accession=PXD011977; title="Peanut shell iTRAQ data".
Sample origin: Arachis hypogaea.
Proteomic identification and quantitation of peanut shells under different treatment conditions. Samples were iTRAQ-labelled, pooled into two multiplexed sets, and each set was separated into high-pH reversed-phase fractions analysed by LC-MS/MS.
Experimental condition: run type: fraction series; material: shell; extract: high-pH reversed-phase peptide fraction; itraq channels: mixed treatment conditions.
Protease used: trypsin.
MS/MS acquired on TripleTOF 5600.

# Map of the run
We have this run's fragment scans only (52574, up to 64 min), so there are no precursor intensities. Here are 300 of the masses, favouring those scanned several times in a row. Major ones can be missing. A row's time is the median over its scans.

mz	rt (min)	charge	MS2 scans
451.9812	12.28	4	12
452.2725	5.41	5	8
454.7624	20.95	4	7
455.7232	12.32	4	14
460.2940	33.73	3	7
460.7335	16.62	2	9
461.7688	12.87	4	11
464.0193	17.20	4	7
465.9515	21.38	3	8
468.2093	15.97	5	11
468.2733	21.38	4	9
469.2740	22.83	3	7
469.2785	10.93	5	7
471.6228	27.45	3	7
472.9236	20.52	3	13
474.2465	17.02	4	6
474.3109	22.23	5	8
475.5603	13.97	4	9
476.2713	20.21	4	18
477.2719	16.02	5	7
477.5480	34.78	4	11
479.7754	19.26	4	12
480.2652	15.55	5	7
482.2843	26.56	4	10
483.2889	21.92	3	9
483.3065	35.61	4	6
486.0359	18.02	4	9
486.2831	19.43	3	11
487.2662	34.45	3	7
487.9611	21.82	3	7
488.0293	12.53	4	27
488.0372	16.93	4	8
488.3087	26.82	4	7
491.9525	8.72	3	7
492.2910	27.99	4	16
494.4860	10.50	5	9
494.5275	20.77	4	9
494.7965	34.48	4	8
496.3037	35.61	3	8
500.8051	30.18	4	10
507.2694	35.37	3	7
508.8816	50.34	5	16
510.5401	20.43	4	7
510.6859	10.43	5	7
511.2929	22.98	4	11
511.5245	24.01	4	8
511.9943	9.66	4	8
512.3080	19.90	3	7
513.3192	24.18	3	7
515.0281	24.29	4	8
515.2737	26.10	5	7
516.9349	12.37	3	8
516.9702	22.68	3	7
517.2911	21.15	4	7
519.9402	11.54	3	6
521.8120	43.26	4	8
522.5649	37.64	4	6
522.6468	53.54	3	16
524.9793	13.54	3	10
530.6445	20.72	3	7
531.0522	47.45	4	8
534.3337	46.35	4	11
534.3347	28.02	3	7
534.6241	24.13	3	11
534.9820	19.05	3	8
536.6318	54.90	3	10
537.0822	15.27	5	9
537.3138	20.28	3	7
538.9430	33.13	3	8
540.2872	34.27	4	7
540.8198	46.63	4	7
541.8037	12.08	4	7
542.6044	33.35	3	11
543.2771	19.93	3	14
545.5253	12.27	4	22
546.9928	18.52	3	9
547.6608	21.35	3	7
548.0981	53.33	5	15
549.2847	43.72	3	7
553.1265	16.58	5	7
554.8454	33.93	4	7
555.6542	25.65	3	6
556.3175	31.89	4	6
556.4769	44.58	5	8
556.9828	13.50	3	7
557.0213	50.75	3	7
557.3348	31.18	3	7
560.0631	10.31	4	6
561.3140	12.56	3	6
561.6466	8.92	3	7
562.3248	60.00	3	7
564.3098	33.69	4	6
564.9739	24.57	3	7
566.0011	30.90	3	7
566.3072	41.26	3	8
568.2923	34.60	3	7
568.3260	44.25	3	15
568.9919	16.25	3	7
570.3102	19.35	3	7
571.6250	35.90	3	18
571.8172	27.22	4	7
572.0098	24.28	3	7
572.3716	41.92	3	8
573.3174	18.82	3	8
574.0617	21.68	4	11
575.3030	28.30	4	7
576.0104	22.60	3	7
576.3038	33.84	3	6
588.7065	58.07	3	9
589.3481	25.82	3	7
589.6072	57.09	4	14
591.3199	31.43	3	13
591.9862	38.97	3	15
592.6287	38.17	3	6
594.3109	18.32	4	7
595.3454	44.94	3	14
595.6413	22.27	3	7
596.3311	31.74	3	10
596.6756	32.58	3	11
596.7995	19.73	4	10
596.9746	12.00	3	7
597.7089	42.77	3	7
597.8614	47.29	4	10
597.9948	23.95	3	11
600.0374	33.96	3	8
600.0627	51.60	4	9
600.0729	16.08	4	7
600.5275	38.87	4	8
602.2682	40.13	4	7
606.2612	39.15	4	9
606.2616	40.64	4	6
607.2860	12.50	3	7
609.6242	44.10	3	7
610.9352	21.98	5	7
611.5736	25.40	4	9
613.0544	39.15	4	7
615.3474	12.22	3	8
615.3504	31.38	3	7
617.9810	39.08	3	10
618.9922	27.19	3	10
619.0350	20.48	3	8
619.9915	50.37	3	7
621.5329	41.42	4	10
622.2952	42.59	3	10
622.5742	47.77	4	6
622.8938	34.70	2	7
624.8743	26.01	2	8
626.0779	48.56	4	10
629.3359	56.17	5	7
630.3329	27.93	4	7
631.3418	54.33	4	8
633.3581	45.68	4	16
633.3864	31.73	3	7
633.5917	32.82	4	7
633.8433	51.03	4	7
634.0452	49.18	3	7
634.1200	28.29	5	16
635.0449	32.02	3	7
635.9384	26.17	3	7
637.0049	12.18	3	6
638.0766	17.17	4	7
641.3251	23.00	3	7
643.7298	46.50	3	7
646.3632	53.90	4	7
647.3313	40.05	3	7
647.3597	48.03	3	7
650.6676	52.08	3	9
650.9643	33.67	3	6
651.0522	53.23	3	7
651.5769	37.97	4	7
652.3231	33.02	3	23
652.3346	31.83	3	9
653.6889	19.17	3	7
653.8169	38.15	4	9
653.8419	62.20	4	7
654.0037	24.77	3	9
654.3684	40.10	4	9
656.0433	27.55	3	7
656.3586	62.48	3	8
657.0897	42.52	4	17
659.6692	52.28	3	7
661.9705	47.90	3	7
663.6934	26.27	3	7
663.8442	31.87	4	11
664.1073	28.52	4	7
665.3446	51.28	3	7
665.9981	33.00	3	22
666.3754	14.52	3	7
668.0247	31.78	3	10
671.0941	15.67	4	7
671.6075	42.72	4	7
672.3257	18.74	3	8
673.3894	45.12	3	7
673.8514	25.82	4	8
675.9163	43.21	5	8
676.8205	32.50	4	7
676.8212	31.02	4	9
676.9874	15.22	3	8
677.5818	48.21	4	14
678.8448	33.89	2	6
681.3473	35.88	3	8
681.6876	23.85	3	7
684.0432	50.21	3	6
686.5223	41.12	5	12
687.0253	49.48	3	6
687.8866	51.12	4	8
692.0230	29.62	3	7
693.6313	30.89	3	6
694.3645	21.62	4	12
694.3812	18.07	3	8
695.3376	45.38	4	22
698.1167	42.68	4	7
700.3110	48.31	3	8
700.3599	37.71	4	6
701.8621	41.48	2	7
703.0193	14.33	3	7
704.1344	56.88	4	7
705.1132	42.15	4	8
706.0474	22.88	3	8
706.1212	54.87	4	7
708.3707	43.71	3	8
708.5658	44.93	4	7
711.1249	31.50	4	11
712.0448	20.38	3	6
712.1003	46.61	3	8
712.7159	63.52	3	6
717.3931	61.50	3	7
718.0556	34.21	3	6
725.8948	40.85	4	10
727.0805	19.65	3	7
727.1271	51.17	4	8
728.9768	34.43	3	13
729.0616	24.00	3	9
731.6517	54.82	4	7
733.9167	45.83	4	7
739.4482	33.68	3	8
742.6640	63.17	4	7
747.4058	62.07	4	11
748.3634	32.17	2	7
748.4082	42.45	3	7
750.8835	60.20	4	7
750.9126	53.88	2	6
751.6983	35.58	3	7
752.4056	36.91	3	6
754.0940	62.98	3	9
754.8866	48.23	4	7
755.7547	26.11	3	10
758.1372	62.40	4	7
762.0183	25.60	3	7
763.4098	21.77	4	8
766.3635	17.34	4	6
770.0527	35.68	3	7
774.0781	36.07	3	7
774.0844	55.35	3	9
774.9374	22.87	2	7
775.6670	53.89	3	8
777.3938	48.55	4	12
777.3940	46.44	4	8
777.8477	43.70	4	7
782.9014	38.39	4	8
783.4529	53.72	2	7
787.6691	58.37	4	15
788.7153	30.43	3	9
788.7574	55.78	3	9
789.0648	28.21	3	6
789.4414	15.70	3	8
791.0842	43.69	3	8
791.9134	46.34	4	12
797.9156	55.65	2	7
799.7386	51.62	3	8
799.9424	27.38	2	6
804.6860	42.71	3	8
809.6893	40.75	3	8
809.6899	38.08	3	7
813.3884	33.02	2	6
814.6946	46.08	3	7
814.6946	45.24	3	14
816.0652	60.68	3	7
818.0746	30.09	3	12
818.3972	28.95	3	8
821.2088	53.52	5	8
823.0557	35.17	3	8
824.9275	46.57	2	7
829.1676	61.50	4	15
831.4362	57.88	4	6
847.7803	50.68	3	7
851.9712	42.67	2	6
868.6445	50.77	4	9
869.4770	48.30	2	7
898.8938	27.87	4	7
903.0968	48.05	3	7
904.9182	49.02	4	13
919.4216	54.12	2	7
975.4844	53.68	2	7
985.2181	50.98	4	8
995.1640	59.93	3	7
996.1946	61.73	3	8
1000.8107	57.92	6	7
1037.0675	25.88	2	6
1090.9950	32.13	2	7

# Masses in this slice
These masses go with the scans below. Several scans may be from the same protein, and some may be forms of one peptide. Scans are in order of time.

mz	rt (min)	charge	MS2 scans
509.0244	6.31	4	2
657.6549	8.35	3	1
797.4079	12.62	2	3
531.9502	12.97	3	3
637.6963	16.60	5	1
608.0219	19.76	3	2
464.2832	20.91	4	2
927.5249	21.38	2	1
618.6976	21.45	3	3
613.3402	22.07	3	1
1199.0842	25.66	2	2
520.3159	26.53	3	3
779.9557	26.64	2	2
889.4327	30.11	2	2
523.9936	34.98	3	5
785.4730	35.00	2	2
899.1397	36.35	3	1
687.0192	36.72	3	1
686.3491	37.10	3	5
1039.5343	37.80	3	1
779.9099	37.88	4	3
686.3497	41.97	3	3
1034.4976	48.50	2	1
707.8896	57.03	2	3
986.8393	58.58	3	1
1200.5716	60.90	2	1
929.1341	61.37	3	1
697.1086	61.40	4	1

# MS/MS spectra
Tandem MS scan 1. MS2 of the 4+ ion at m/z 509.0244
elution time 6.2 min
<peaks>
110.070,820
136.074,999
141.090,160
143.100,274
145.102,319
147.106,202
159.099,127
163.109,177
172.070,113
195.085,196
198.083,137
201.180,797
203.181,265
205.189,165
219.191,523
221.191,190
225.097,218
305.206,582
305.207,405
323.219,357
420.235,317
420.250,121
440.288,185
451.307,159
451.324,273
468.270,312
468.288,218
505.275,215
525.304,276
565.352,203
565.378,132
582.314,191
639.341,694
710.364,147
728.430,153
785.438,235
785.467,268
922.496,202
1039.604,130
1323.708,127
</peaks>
Peak annotations: y1+ +K(itraq8) (451.324) | y2+ +N (565.352) | y3+ +Y (728.430) | y4+ +G (785.438) | y5+ +H (922.496) | y6++ +S (505.275) | y9+ +NTV (1323.708) | b1+ +(itraq8)-Y (468.270) | b2+ +G (525.304) | b3+ +G (582.314) | b4+ +G (639.341) | b5+ +A (710.364) | a1+ (440.288) | internal GGG (172.070) | internal HG (195.085) | internal SH (225.097) | imm. H (110.070) | imm. Y (136.074)
Top hit: (itraq8)-YGGGANTVSHGYNK(itraq8) (prob. 0.99)

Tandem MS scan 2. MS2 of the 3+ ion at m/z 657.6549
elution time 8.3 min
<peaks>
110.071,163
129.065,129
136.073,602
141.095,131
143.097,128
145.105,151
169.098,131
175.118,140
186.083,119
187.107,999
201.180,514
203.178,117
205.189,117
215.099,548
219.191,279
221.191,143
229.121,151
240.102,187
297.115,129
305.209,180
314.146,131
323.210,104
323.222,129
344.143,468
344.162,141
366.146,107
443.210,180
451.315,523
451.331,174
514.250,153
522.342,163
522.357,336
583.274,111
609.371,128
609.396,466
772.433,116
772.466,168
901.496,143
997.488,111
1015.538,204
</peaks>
Peak annotations: y1+ +K(itraq8) (451.315) | y2+ +A (522.357) | y3+ +S (609.396) | y4+ +Y (772.466) | y5+ +E (901.496) | y7+ +GG (1015.538) | b2+ +DV (215.099) | b3+ +E (344.143) | b4+ +V (443.210) | b5+ +A (514.250) | a2+ (187.107) | internal QGQ (314.146) | imm. Y (136.073)
Top hit: DVEVAEQGQGGEYSAK(itraq8) (prob. 0.99)

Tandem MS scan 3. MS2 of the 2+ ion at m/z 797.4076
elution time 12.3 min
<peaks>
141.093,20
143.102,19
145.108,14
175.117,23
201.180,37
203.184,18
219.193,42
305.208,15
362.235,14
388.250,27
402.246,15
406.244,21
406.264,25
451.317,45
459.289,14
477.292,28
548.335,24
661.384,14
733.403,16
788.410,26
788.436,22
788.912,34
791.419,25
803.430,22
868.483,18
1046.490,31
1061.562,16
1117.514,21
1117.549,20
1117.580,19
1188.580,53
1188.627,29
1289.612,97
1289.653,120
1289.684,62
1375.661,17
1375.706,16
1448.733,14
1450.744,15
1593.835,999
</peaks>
Peak annotations: y1+ +R (175.117) | y4+ +GIG (402.246) | y8+ (803.430) | y10+ +NE (1046.490) | y11+ +A (1117.549) | y12+ +A (1188.580) | b1+ +(itraq8)-T (406.264) | b2+ +A (477.292) | b3+ +A (548.335) | b5+ +NE (791.419) | b8+ +AAQ (1061.562) | b2-H2O+ (459.289) | parent-H2O++ (788.410) | parent-NH3++ (788.912) | parent+ (1593.835)
Top hit: (itraq8)-TAANEAAQMGIGR (prob. 0.99)

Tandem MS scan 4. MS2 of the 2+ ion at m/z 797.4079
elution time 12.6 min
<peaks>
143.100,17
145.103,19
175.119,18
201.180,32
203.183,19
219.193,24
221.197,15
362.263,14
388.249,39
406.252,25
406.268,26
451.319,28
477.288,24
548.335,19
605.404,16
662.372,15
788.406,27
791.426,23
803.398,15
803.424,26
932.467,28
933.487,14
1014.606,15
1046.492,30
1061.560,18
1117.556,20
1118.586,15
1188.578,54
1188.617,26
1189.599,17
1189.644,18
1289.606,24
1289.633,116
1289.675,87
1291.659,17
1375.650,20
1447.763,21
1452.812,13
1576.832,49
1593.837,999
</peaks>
The same precursor as scan 3 and at about the same time. Shared peaks include that scan's b3+, b5+, b8+, y1+, y8+, y10+, y11+ and y12+.
Peak annotations: y1+ +R (175.119) | y8+ (803.424) | y9+ +E (932.467) | y10+ +N (1046.492) | y11+ +A (1117.556) | y12+ +A (1188.578) | b1+ +(itraq8)-T (406.268) | b2+ +A (477.288) | b3+ +A (548.335) | b4+ +N (662.372) | b5+ +E (791.426) | b7+ +AA (933.487) | b8+ +Q (1061.560) | parent-H2O++ (788.406) | parent+ (1593.837)
Top hit: (itraq8)-TAANEAAQMGIGR (prob. 0.99)

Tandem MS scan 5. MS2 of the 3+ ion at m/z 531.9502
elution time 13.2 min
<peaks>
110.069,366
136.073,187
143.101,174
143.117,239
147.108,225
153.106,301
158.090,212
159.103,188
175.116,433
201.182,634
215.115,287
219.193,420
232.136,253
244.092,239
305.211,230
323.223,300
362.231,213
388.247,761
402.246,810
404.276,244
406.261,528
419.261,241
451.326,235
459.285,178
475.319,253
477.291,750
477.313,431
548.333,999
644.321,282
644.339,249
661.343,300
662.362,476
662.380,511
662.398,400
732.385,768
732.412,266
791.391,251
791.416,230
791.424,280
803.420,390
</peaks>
Same neutral mass as scan 4, at another charge. Shared peaks include that scan's b1+, b2+, b3+, b4+, b5+, y1+ and y8+.
Peak annotations: y1+ +R (175.116) | y2+ +G (232.136) | y4+ +GI (402.246) | y6+ +QM (661.343) | y7+ +A (732.385) | y8+ +A (803.420) | b1+ +(itraq8)-T (406.261) | b2+ +A (477.291) | b3+ +A (548.333) | b4+ +N (662.380) | b5+ +E (791.424) | y1-NH3+ (158.090) | y2-NH3+ (215.115) | y6-NH3+ (644.321) | b2-H2O+ (459.285) | internal NE (244.092) | intact tag (305.211)
Top hit: (itraq8)-TAANEAAQMGIGR (prob. 0.99)

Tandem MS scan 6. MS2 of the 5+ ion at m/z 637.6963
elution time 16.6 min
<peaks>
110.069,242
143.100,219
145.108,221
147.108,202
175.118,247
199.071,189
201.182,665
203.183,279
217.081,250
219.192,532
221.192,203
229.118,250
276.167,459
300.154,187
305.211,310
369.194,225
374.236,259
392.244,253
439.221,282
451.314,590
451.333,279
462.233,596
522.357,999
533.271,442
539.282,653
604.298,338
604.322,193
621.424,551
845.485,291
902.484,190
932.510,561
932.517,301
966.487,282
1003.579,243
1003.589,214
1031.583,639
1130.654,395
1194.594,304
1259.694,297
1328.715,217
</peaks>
Peak annotations: no assignments
Top hit: unidentified

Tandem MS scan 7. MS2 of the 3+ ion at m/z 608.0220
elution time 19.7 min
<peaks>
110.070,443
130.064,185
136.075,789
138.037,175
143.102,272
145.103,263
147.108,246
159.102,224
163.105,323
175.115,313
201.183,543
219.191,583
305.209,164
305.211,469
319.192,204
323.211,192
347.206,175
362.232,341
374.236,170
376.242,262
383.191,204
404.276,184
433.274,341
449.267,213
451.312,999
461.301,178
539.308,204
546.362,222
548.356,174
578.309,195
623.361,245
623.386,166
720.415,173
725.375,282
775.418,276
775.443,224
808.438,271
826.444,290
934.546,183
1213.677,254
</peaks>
Peak annotations: y1+ +K(itraq8) (451.312) | y3+ +GD (623.361) | y6+ +PTL (934.546) | b1+ +(itraq8)-G (362.232) | b2+ +A (433.274) | b3+ +I (546.362) | b5+ +NN(deam) (775.418) | intact tag (305.211)
Top hit: (itraq8)-GAINN(deam)LPTLGDK(itraq8) (prob. 0.50); else (itraq8)-GAIN(deam)NLPTLGDK(itraq8) (prob. 0.45); else (itraq8)-GAINNLPTLGDK(itraq8) selected as M+1 (prob. 0.05)

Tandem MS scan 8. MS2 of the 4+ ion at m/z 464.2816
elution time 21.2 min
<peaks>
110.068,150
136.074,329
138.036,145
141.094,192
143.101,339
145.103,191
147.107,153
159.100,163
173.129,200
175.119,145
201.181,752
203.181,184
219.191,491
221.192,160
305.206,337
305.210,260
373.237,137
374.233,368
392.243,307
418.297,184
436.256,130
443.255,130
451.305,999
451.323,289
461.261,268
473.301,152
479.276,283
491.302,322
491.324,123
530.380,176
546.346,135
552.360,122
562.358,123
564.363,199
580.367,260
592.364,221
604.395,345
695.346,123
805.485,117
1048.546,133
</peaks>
Peak annotations: y1+ +K(itraq8) (451.323) | y2+ +E (580.367) | b1+ +(itraq8)-S (392.243) | b2+ +S (479.276) | b3+ +L (592.364) | b5+ +VN (805.485) | b8+ +ADG (1048.546) | y2-H2O+ (562.358) | b2-H2O+ (461.261) | a3+ (564.363)
Top hit: (itraq8)-SSLVNADGIIEK(itraq8) (prob. 0.99)

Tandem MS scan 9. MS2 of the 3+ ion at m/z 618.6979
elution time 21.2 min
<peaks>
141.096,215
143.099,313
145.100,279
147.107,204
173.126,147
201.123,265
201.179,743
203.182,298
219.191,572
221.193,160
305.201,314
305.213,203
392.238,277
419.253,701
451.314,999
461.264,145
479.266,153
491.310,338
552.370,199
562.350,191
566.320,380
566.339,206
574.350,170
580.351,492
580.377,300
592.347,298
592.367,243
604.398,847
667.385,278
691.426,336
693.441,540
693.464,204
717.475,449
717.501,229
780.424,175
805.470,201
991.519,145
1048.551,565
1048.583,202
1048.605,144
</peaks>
The same neutral mass as scan 8, at another charge and at about the same time. Shared peaks include scan 8's b1+, b2+, b3+, b5+, b8+ and y1+.
Peak annotations: y1+ +K(itraq8) (451.314) | y2+ +E (580.351) | y3+ +I (693.441) | b1+ +(itraq8)-S (392.238) | b2+ +S (479.266) | b3+ +L (592.367) | b4+ +V (691.426) | b5+ +N (805.470) | b7+ +AD (991.519) | b8+ +G (1048.551) | y2-H2O+ (562.350) | b2-H2O+ (461.264) | b3-H2O+ (574.350) | intact tag (305.213)
Top hit: (itraq8)-SSLVNADGIIEK(itraq8) (prob. 0.99)

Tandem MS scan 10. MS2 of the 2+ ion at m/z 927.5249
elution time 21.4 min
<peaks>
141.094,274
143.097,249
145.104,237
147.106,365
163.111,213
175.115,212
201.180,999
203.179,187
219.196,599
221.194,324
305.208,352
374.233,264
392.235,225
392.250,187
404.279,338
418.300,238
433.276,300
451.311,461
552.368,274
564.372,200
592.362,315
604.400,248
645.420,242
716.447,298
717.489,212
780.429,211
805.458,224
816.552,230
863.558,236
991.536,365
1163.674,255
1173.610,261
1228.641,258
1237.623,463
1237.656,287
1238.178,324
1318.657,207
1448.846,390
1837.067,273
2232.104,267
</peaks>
The same neutral mass as scan 9, at another charge and at about the same time. Shared peaks include that scan's b3+, b5+, b7+ and y1+.
Peak annotations: y1+ +K(itraq8) (451.311) | y5+ (863.558) | y8+ +NAD (1163.674) | b1+ +(itraq8)-S (392.250) | b3+ +SL (592.362) | b5+ +VN (805.458) | b7+ +AD (991.536) | a3+ (564.372)
Top hit: (itraq8)-SSLVNADGIIEK(itraq8) (prob. 0.99)

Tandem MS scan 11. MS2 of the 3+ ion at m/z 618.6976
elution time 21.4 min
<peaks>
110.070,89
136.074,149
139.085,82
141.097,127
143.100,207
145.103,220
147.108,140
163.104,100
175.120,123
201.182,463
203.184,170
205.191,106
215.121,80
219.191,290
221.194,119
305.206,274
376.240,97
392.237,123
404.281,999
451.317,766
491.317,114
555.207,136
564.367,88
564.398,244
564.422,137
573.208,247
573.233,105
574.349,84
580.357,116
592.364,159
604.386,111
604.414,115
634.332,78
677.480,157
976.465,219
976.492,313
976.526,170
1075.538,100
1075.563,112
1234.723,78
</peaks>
Same precursor as scan 9 and at about the same time. The peaks in common include scan 9's b1+, b3+, y1+ and y2+.
Peak annotations: y1+ +K(itraq8) (451.317) | y2+ +E (580.357) | b1+ +(itraq8)-S (392.237) | b3+ +SL (592.364) | b3-H2O+ (574.349) | a3+ (564.367)
Top hit: (itraq8)-SSLVNADGIIEK(itraq8) (prob. 0.90)

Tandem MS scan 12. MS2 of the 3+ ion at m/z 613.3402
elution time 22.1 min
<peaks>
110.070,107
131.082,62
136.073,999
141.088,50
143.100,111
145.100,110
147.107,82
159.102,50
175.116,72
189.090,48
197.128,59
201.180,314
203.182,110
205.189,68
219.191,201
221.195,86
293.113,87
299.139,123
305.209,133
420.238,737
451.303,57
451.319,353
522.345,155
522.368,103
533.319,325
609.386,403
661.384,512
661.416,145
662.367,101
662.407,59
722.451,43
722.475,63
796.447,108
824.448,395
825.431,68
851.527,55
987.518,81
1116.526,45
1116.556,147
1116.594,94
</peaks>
Peak annotations: y1+ +K(itraq8) (451.319) | y2+ +A (522.345) | y3+ +S (609.386) | y4+ +I (722.475) | y5+ +E (851.527) | b1+ +(itraq8)-N(deam) (420.238) | b2+ +L (533.319) | b3+ +Q (661.384) | b4+ +Y (824.448) | b5+ +Y (987.518) | b6+ +E (1116.556) | internal YE (293.113) | imm. Y (136.073)
Top hit: (itraq8)-N(deam)LQYYEISAK(itraq8) (prob. 0.99)

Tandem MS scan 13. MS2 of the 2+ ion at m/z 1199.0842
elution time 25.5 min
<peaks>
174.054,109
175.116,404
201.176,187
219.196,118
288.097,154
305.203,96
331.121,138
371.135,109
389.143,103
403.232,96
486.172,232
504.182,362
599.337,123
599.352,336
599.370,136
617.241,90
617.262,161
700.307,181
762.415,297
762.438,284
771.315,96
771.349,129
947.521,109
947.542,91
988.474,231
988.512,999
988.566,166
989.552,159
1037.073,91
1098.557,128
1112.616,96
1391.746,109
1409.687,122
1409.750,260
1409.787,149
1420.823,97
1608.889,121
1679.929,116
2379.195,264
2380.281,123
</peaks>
Peak annotations: y1+ +R (175.116) | y3+ +ID (403.232) | y5+ +PV (599.352) | y6+ +Y (762.415) | y8+ +PE (988.512) | y9+ +K(itraq8) (1420.823) | y11+ +ST (1608.889) | y12+ +A (1679.929) | y14++ +IT (947.542) | b2+ +(ac)-MN (288.097) | b3+ +T (389.143) | b4+ +D (504.182) | b5+ +I (617.262) | b10+ (1409.750) | b3-H2O+ (371.135) | b4-H2O+ (486.172) | b6-H2O+ (700.307) | b7-H2O+ (771.349)
Top hit: (ac)-MNTDITASTK(itraq8)PEYPVIDR (prob. 0.99)

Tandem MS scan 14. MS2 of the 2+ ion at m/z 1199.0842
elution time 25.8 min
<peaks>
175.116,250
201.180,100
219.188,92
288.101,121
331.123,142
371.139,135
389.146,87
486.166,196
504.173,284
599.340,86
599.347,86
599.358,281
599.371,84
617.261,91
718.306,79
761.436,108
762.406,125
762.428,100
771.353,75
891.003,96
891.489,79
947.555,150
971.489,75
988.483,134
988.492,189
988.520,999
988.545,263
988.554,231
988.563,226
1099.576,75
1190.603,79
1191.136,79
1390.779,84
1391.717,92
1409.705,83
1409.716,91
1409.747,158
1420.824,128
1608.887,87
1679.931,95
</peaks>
The same precursor as scan 13 and at about the same time. The peaks in common include scan 13's b5+, y1+, y5+, y6+, y8+, y9+, y11+ and y12+.
Peak annotations: y1+ +R (175.116) | y5+ (599.347) | y6+ +Y (762.406) | y8+ +PE (988.520) | y9+ +K(itraq8) (1420.824) | y10++ +T (761.436) | y11+ +S (1608.887) | y12+ +A (1679.931) | y13++ +T (891.003) | b2+ +(ac)-MN (288.101) | b3+ +T (389.146) | b4+ +D (504.173) | b5+ +I (617.261) | b6+ +T (718.306) | b10+ (1409.716) | y8-NH3+ (971.489) | b3-H2O+ (371.139) | b4-H2O+ (486.166) | b10-H2O+ (1391.717) | parent-NH3++ (1190.603) | internal NTD (331.123)
Top hit: (ac)-MNTDITASTK(itraq8)PEYPVIDR (prob. 0.99)

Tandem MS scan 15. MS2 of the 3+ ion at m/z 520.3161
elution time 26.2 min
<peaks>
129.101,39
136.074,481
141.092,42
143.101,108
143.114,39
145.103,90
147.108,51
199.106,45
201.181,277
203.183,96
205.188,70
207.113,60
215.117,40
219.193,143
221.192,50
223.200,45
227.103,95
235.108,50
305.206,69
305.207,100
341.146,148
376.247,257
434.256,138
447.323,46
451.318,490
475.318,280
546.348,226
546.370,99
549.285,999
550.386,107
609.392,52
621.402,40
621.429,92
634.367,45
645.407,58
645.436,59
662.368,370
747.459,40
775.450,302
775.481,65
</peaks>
Peak annotations: y1+ +K(itraq8) (451.318) | y2+ +V (550.386) | y3+ +A (621.429) | b1+ +(itraq8)-E (434.256) | b2+ +D (549.285) | b3+ +I (662.368) | b4+ +L (775.450) | a3+ (634.367) | a4+ (747.459) | internal YA-CO (207.113) | internal YA (235.108) | imm. Y (136.074)
Top hit: (itraq8)-EDILYAVK(itraq8) (prob. 0.99)

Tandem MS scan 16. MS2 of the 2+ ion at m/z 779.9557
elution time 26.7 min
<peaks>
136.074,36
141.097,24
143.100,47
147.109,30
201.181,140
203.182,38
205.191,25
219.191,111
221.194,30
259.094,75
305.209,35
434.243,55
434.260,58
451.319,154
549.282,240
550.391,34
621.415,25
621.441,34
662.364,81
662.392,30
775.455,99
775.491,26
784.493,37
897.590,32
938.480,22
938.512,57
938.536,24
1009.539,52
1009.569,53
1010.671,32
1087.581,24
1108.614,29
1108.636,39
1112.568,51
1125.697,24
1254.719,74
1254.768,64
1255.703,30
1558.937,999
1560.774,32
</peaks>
Same neutral mass as scan 15, in a different charge state and at about the same time. Shared peaks include that scan's b1+, b2+, b3+, b4+, y1+, y2+ and y3+.
Peak annotations: y1+ +K(itraq8) (451.319) | y2+ +V (550.391) | y3+ +A (621.415) | y4+ +Y (784.493) | y6+ +IL (1010.671) | y7+ +D (1125.697) | b1+ +(itraq8)-E (434.260) | b2+ +D (549.282) | b3+ +I (662.364) | b4+ +L (775.455) | b5+ +Y (938.512) | b6+ +A (1009.539) | b7+ +V (1108.614) | y7-NH3+ (1108.636) | parent+ (1558.937) | imm. Y (136.074)
Top hit: (itraq8)-EDILYAVK(itraq8) (prob. 0.99)

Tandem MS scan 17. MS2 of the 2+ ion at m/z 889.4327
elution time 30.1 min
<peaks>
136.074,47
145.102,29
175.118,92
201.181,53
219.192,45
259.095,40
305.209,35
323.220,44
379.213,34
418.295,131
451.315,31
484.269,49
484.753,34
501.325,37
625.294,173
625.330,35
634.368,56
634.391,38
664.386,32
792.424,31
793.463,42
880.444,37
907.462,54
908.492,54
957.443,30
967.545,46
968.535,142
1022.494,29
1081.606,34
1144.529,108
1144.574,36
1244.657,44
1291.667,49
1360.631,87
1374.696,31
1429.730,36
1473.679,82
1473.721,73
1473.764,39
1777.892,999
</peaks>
Peak annotations: y1+ +R (175.118) | y5+ (625.294) | y10+ (1144.529) | b1+ +(itraq8)-L (418.295) | b3+ +TD (634.368) | parent-H2O++ (880.444) | parent+ (1777.892)
Top hit: (itraq8)-LTDGTVFDSSFER (prob. 0.90)

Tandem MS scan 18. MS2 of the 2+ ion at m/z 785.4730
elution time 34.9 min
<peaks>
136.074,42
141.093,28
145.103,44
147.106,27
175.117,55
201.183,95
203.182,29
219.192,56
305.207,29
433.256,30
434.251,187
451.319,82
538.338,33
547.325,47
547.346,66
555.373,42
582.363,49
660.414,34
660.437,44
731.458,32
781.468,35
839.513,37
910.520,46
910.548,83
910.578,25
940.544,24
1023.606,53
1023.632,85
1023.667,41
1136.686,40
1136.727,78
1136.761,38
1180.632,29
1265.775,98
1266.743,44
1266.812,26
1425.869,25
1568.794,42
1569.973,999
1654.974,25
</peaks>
Peak annotations: y1+ +R (175.117) | y8+ (839.513) | y9+ +A (910.548) | y10+ +I (1023.632) | y11+ +I (1136.727) | b1+ +(itraq8)-E (434.251) | b2+ +I (547.346) | b3+ +I (660.414) | b4+ +A (731.458) | y5-NH3+ (538.338) | parent+ (1569.973)
Top hit: (itraq8)-EIIAGLNPGLIR (prob. 0.90)

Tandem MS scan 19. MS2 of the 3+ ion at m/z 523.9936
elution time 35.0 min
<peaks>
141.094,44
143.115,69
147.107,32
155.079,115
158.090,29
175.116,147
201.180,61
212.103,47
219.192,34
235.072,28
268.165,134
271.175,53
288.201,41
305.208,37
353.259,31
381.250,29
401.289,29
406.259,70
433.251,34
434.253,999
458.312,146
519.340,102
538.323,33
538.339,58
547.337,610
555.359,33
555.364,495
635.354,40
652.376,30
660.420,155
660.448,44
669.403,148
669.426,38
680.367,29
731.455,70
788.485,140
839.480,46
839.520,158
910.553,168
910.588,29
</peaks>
Same neutral mass as scan 18, in a different charge state and at about the same time. Recurring here: that scan's b1+, b2+, b3+, b4+, y1+, y8+ and y9+.
Peak annotations: y1+ +R (175.116) | y2+ +I (288.201) | y3+ +L (401.289) | y4+ +G (458.312) | y5+ +P (555.359) | y6+ +N (669.403) | y8+ +GL (839.520) | y9+ +A (910.553) | b1+ +(itraq8)-E (434.253) | b2+ +I (547.337) | b3+ +I (660.420) | b4+ +A (731.455) | b5+ +G (788.485) | y1-NH3+ (158.090) | y2-NH3+ (271.175) | y5-NH3+ (538.339) | y6-NH3+ (652.376) | a1+ (406.259) | a2+ (519.340) | internal PG (155.079) | internal NP (212.103) | internal PGL (268.165) | internal PGLI (381.250)
Top hit: (itraq8)-EIIAGLNPGLIR (prob. 0.99)

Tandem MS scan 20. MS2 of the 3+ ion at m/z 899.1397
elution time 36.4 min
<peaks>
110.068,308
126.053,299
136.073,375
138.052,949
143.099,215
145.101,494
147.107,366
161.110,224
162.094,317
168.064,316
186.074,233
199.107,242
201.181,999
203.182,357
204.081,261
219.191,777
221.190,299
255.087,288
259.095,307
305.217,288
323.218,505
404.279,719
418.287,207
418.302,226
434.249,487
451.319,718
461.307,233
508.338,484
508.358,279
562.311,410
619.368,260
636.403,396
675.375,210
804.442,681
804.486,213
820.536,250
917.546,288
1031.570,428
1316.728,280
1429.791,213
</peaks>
Peak annotations: y1+ +K(itraq8) (451.319) | y2+ +G (508.338) | y3+ +Q (636.403) | b1+ +(itraq8)-E (434.249) | b2+ +Q (562.311) | b4+ +LE (804.442) | b6+ +LN (1031.570) | b10+ (1429.791) | y3-NH3+ (619.368)
Top hit: (itraq8)-EQLELNLDGLTTDEAIQGK(itraq8) (prob. 0.90)

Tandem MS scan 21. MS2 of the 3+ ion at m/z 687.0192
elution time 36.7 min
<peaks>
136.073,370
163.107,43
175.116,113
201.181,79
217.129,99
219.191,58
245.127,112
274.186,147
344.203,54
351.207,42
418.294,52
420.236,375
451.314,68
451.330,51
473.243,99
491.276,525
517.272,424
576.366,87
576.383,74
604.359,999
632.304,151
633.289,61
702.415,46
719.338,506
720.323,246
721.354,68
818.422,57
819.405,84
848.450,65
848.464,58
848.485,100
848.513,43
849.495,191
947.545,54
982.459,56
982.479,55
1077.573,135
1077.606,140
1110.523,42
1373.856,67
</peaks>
Peak annotations: y1+ +R (175.116) | y2+ +V (274.186) | y5+ +GGE (517.272) | y6+ +N(deam) (632.304) | y7+ +S (719.338) | y10+ +EYV (1110.523) | y15++ (819.405) | b1+ +(itraq8)-D (420.236) | b2+ +A (491.276) | b3+ +I (604.359) | b5+ +PF (848.485) | b6+ +V (947.545) | a3+ (576.366) | internal PF (245.127) | imm. Y (136.073) | b5+ M+1 (849.495)
Top hit: (itraq8)-DAIPFVEYVSN(deam)GGEVR selected as M+2 (prob. 0.90)

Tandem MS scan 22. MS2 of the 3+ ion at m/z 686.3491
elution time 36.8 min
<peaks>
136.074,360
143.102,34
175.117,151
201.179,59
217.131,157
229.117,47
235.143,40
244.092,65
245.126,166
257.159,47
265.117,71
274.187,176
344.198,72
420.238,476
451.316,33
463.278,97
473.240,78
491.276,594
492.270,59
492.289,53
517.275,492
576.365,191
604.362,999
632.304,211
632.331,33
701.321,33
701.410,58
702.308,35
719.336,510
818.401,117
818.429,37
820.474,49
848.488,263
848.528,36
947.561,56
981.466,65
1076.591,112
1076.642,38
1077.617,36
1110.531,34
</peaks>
Peak annotations: y1+ +R (175.117) | y2+ +V (274.187) | y5+ +GGE (517.275) | y6+ +N(deam) (632.304) | y7+ +S (719.336) | y8+ +V (818.401) | y9+ +Y (981.466) | b1+ +(itraq8)-D (420.238) | b2+ +A (491.276) | b3+ +I (604.362) | b4+ +P (701.410) | b5+ +F (848.488) | b6+ +V (947.561) | b7+ +E (1076.591) | y2-NH3+ (257.159) | y7-H2O+ (701.321) | y7-NH3+ (702.308) | a2+ (463.278) | a3+ (576.365) | internal VE (229.117) | internal GGE (244.092) | internal PFV (344.198) | internal PFVE (473.240) | imm. Y (136.074)
Top hit: (itraq8)-DAIPFVEYVSN(deam)GGEVR (prob. 0.99)

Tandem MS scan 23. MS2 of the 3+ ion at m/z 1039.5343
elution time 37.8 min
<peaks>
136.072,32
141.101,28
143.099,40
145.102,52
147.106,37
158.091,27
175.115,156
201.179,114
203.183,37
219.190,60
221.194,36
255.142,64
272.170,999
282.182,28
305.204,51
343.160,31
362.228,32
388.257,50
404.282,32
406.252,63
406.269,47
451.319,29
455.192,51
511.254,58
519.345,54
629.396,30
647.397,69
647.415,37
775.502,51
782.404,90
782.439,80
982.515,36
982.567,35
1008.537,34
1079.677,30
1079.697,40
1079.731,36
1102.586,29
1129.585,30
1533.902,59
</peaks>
Peak annotations: y1+ +R (175.115) | y2+ +P (272.170) | y7+ (782.404) | y9+ +SL (982.515) | y10+ +F (1129.585) | b1+ +(itraq8)-T (406.252) | b2+ +L (519.345) | b3+ +Q (647.397) | b4+ +K(itraq8) (1079.697) | b10+ (1533.902) | y1-NH3+ (158.091) | y2-NH3+ (255.142) | b3-H2O+ (629.396) | b16-H2O++ (1102.586) | imm. Y (136.072)
Top hit: (itraq8)-TLQK(itraq8)PGGAGDFGSYFSLPALNDPR (prob. 0.90)

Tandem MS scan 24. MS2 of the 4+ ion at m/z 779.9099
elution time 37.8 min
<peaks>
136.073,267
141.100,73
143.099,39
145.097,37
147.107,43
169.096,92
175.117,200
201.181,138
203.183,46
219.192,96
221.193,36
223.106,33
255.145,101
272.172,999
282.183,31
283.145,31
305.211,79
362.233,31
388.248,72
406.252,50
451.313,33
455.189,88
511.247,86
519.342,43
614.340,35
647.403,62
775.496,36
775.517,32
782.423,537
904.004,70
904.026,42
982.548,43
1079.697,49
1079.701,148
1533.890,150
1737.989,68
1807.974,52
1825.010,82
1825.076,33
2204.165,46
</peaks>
Same neutral mass as scan 23, in a different charge state and at about the same time. Recurring here: scan 23's b2+, b3+, b4+, b10+, y1+ and y2+.
Peak annotations: y1+ +R (175.117) | y2+ +P (272.172) | y7+ (782.423) | y9+ +SL (982.548) | b2+ +(itraq8)-TL (519.342) | b3+ +Q (647.403) | b4+ +K(itraq8) (1079.701) | b10+ (1533.890) | b12+ +FG (1737.989) | b13+ +S (1825.010) | y2-NH3+ (255.145) | b13-NH3+ (1807.974) | b13-H2O++ (904.004) | b16-H2O+ (2204.165) | internal PA (169.096) | internal LPA (282.183) | internal PGGAGD (455.189) | imm. Y (136.073) | intact tag (305.211)
Top hit: (itraq8)-TLQK(itraq8)PGGAGDFGSYFSLPALNDPR (prob. 0.90)

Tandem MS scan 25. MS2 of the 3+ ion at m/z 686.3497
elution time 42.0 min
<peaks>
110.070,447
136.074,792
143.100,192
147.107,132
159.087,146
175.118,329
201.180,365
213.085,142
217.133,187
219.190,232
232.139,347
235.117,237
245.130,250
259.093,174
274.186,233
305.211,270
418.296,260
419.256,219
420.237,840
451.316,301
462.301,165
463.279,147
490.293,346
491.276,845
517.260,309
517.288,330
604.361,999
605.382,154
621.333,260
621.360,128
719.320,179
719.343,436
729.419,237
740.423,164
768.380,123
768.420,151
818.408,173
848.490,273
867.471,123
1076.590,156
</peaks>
Same precursor as scan 22, but 5 min later. Recurring here: that scan's b2+, b3+, b5+, b7+, y1+, y2+, y7+ and y8+.
Peak annotations: y1+ +R (175.118) | y2+ +V (274.186) | y7+ (719.343) | y8+ +V (818.408) | b1+ +(itraq8)-D (420.237) | b2+ +A (491.276) | b3+ +I (604.361) | b5+ +PF (848.490) | b7+ +VE (1076.590) | a2+ (463.279) | internal PF-CO (217.133) | internal PF (245.130) | imm. Y (136.074) | intact tag (305.211)
Top hit: (itraq8)-DAIPFVEYVSN(deam)GGEVR (prob. 0.80)

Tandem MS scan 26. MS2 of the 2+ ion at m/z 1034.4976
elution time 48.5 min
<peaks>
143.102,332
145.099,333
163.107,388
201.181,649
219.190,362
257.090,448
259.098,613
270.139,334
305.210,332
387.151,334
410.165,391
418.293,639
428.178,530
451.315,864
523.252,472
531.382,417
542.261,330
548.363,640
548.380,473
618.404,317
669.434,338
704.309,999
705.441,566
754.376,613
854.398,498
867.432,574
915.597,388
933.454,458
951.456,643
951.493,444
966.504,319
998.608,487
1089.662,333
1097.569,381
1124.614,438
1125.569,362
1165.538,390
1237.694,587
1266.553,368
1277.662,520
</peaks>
Peak annotations: no assignments
Top hit: unidentified

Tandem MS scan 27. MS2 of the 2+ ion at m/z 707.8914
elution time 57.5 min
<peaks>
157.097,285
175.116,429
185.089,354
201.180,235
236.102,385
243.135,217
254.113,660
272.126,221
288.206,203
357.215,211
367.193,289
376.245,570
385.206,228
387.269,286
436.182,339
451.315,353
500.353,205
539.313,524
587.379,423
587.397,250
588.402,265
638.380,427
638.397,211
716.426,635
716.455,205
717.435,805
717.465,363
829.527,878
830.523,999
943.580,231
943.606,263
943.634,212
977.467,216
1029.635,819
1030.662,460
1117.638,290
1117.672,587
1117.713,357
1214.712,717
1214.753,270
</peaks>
Peak annotations: no assignments
Top hit: unassigned

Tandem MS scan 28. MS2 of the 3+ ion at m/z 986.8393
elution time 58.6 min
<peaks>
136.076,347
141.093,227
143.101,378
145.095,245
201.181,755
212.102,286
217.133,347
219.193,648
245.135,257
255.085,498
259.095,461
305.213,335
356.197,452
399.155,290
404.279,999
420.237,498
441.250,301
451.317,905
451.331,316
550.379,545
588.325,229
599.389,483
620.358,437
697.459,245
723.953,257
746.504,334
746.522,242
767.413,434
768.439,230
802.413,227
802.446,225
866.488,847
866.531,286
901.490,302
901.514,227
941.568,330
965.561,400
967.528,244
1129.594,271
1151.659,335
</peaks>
Peak annotations: y1+ +K(itraq8) (451.317) | y2+ +V (550.379) | y3+ +F (697.459) | y5+ +PF (941.568) | b1+ +(itraq8)-D (420.237) | b3+ +SL (620.358) | b4+ +F (767.413) | b5+ +V (866.488) | b6+ +V (965.561) | intact tag (305.213)
Top hit: (itraq8)-DSLFVVGEIGGN(deam)DFNFPFFVK(itraq8) selected as M+1 (prob. 0.35); else (itraq8)-DSLFVVGEIGGNDFN(deam)FPFFVK(itraq8) selected as M+1 (prob. 0.30); else (itraq8)-DSLFVVGEIGGN(deam)DFN(deam)FPFFVK(itraq8) (prob. 0.20)
The 1 Da shift has two readings: isotope or deamidation.

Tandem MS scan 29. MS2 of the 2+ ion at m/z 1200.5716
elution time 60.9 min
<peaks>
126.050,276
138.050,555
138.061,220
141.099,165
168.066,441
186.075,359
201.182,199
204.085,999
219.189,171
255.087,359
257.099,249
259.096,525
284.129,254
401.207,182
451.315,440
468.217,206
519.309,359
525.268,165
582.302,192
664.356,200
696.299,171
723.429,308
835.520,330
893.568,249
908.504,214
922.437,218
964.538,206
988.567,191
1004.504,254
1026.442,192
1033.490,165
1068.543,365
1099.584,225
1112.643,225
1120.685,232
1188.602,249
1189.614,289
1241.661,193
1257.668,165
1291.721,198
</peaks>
Peak annotations: no assignments
Top hit: none found

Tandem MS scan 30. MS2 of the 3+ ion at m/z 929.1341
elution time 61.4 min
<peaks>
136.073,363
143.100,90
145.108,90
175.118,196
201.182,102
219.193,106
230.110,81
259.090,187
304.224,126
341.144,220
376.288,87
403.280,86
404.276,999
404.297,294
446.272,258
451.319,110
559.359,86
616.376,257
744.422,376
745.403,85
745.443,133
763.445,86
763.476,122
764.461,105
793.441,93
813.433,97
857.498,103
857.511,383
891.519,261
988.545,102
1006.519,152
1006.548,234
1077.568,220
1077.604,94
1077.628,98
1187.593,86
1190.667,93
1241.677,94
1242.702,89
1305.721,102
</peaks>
Peak annotations: y1+ +R (175.118) | y4+ +GTL (446.272) | y5+ +I (559.359) | y6+ +G (616.376) | y7+ +F (763.445) | y8+ +Q (891.519) | y9+ +D (1006.519) | y10+ +A (1077.568) | y11+ +L (1190.667) | b1+ +(itraq8)-V (404.276) | b4+ +PN(deam)Q (744.422) | b5+ +L (857.498) | y7-H2O+ (745.443) | a1+ (376.288) | internal PN(deam)Q (341.144) | imm. Y (136.073)
Top hit: (itraq8)-VPN(deam)QLYLTMDDLADQFGIGTLR (prob. 0.50); else (itraq8)-VPNQ(deam)LYLTMDDLADQFGIGTLR (prob. 0.45)
Positional isomers that this scan does not fully resolve.

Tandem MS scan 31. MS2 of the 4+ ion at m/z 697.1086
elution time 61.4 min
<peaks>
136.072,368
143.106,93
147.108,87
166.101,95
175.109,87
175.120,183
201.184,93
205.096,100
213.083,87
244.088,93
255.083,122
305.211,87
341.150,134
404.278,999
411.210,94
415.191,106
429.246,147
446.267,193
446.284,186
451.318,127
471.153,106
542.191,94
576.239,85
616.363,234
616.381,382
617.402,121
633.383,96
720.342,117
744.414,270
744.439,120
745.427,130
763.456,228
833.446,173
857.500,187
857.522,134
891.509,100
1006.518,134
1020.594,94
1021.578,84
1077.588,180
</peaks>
Peak annotations: y1+ +R (175.120) | y4+ +GTL (446.267) | y6+ +GI (616.381) | y7+ +F (763.456) | y8+ +Q (891.509) | y9+ +D (1006.518) | y10+ +A (1077.588) | b1+ +(itraq8)-V (404.278) | b3+ +PN(deam) (616.363) | b4+ +Q (744.414) | b5+ +L (857.500) | y4-NH3+ (429.246) | y7-H2O+ (745.427) | internal FG (205.096)
Top hit: (itraq8)-VPN(deam)QLYLTMDDLADQFGIGTLR (prob. 0.95)

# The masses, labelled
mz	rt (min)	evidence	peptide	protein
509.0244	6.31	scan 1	(itraq8)-YGGGANTVSHGYNK(itraq8)	Aquaporin (A0A445BVX6)
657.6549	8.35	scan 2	DVEVAEQGQGGEYSAK(itraq8)	Aquaporin (A0A445BVX6)
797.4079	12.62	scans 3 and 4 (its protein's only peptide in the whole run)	(itraq8)-TAANEAAQMGIGR	eIF(iso)4E (rests on one peptide)
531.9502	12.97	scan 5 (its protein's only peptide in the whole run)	(itraq8)-TAANEAAQMGIGR	eIF(iso)4E (rests on one peptide)
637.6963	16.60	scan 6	no label	-
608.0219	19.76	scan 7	(itraq8)-GAINN(deam)LPTLGDK(itraq8) (modification uncertain)	Lipoxygenase (A0A445BNU6)
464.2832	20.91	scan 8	(itraq8)-SSLVNADGIIEK(itraq8)	Lipoxygenase (A0A445BNU6)
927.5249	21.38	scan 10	(itraq8)-SSLVNADGIIEK(itraq8)	Lipoxygenase (A0A445BNU6)
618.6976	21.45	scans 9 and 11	(itraq8)-SSLVNADGIIEK(itraq8)	Lipoxygenase (A0A445BNU6)
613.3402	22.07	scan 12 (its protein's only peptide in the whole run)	(itraq8)-N(deam)LQYYEISAK(itraq8)	GTP-binding nuclear protein (A0A445C0U3) (rests on one peptide)
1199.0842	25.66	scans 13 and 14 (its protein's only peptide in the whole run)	(ac)-MNTDITASTK(itraq8)PEYPVIDR	NADH-ubiquinone oxidoreductase 21kDa subunit N-terminal domain-containing protein (A0A444ZD95) (rests on one peptide)
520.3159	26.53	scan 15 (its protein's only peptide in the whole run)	(itraq8)-EDILYAVK(itraq8)	Sulfite reductase [ferredoxin], chloroplastic (A0A445A5G2) (rests on one peptide)
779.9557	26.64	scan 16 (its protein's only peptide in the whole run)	(itraq8)-EDILYAVK(itraq8)	Sulfite reductase [ferredoxin], chloroplastic (A0A445A5G2) (rests on one peptide)
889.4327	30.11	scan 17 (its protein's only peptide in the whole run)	(itraq8)-LTDGTVFDSSFER	peptidylprolyl isomerase (A0A445DGQ0) (rests on one peptide)
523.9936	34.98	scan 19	(itraq8)-EIIAGLNPGLIR	Lipoxygenase (A0A445BNU6)
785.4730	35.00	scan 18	(itraq8)-EIIAGLNPGLIR	Lipoxygenase (A0A445BNU6)
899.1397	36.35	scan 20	(itraq8)-EQLELNLDGLTTDEAIQGK(itraq8)	Lipoxygenase (A0A445BNU6)
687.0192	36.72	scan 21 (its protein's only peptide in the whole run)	(itraq8)-DAIPFVEYVSN(deam)GGEVR selected as M+2	Purple acid phosphatase (A0A445C231) (rests on one peptide)
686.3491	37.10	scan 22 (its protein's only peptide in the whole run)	(itraq8)-DAIPFVEYVSN(deam)GGEVR	Purple acid phosphatase (A0A445C231) (rests on one peptide)
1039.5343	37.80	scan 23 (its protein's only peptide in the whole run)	(itraq8)-TLQK(itraq8)PGGAGDFGSYFSLPALNDPR	Aconitate hydratase (A0A444WUR2) (rests on one peptide)
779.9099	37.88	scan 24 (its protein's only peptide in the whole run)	(itraq8)-TLQK(itraq8)PGGAGDFGSYFSLPALNDPR	Aconitate hydratase (A0A444WUR2) (rests on one peptide)
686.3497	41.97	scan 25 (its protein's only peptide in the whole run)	(itraq8)-DAIPFVEYVSN(deam)GGEVR (uncertain)	Purple acid phosphatase (A0A445C231), if the peptide is right (rests on one peptide)
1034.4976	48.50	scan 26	no label	-
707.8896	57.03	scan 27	no label	-
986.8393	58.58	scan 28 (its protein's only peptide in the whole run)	(itraq8)-DSLFVVGEIGGN(deam)DFNFPFFVK(itraq8) selected as M+1 (uncertain)	GDSL esterase/lipase (A0A444WYM5) (rests on one peptide)
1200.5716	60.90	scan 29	no label	-
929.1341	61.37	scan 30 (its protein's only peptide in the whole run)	(itraq8)-VPN(deam)QLYLTMDDLADQFGIGTLR (site uncertain)	Sulfite reductase [ferredoxin], chloroplastic (A0A445A5G2) (rests on one peptide)
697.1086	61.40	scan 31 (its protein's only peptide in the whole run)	(itraq8)-VPN(deam)QLYLTMDDLADQFGIGTLR	Sulfite reductase [ferredoxin], chloroplastic (A0A445A5G2) (rests on one peptide)

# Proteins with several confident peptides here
- Scans 1 and 2: 2 peptides of Aquaporin (Ahy_A08g039306, A0A445BVX6). These scans cover residues 4-19 and 158-171 of its 289 residues.
- Scans 7, 8, 9, 10, 11, 18, 19 and 20: 4 peptides of Lipoxygenase (Ahy_A09g046047, A0A445BNU6). These scans cover residues 80-91, 364-375, 401-419 and 560-571 of its 855 residues.
- Scans 15, 16, 30 and 31: 2 peptides of Sulfite reductase [ferredoxin], chloroplastic (Ahy_B03g067018, A0A445A5G2). These scans cover residues 137-158 and 346-353 of its 688 residues.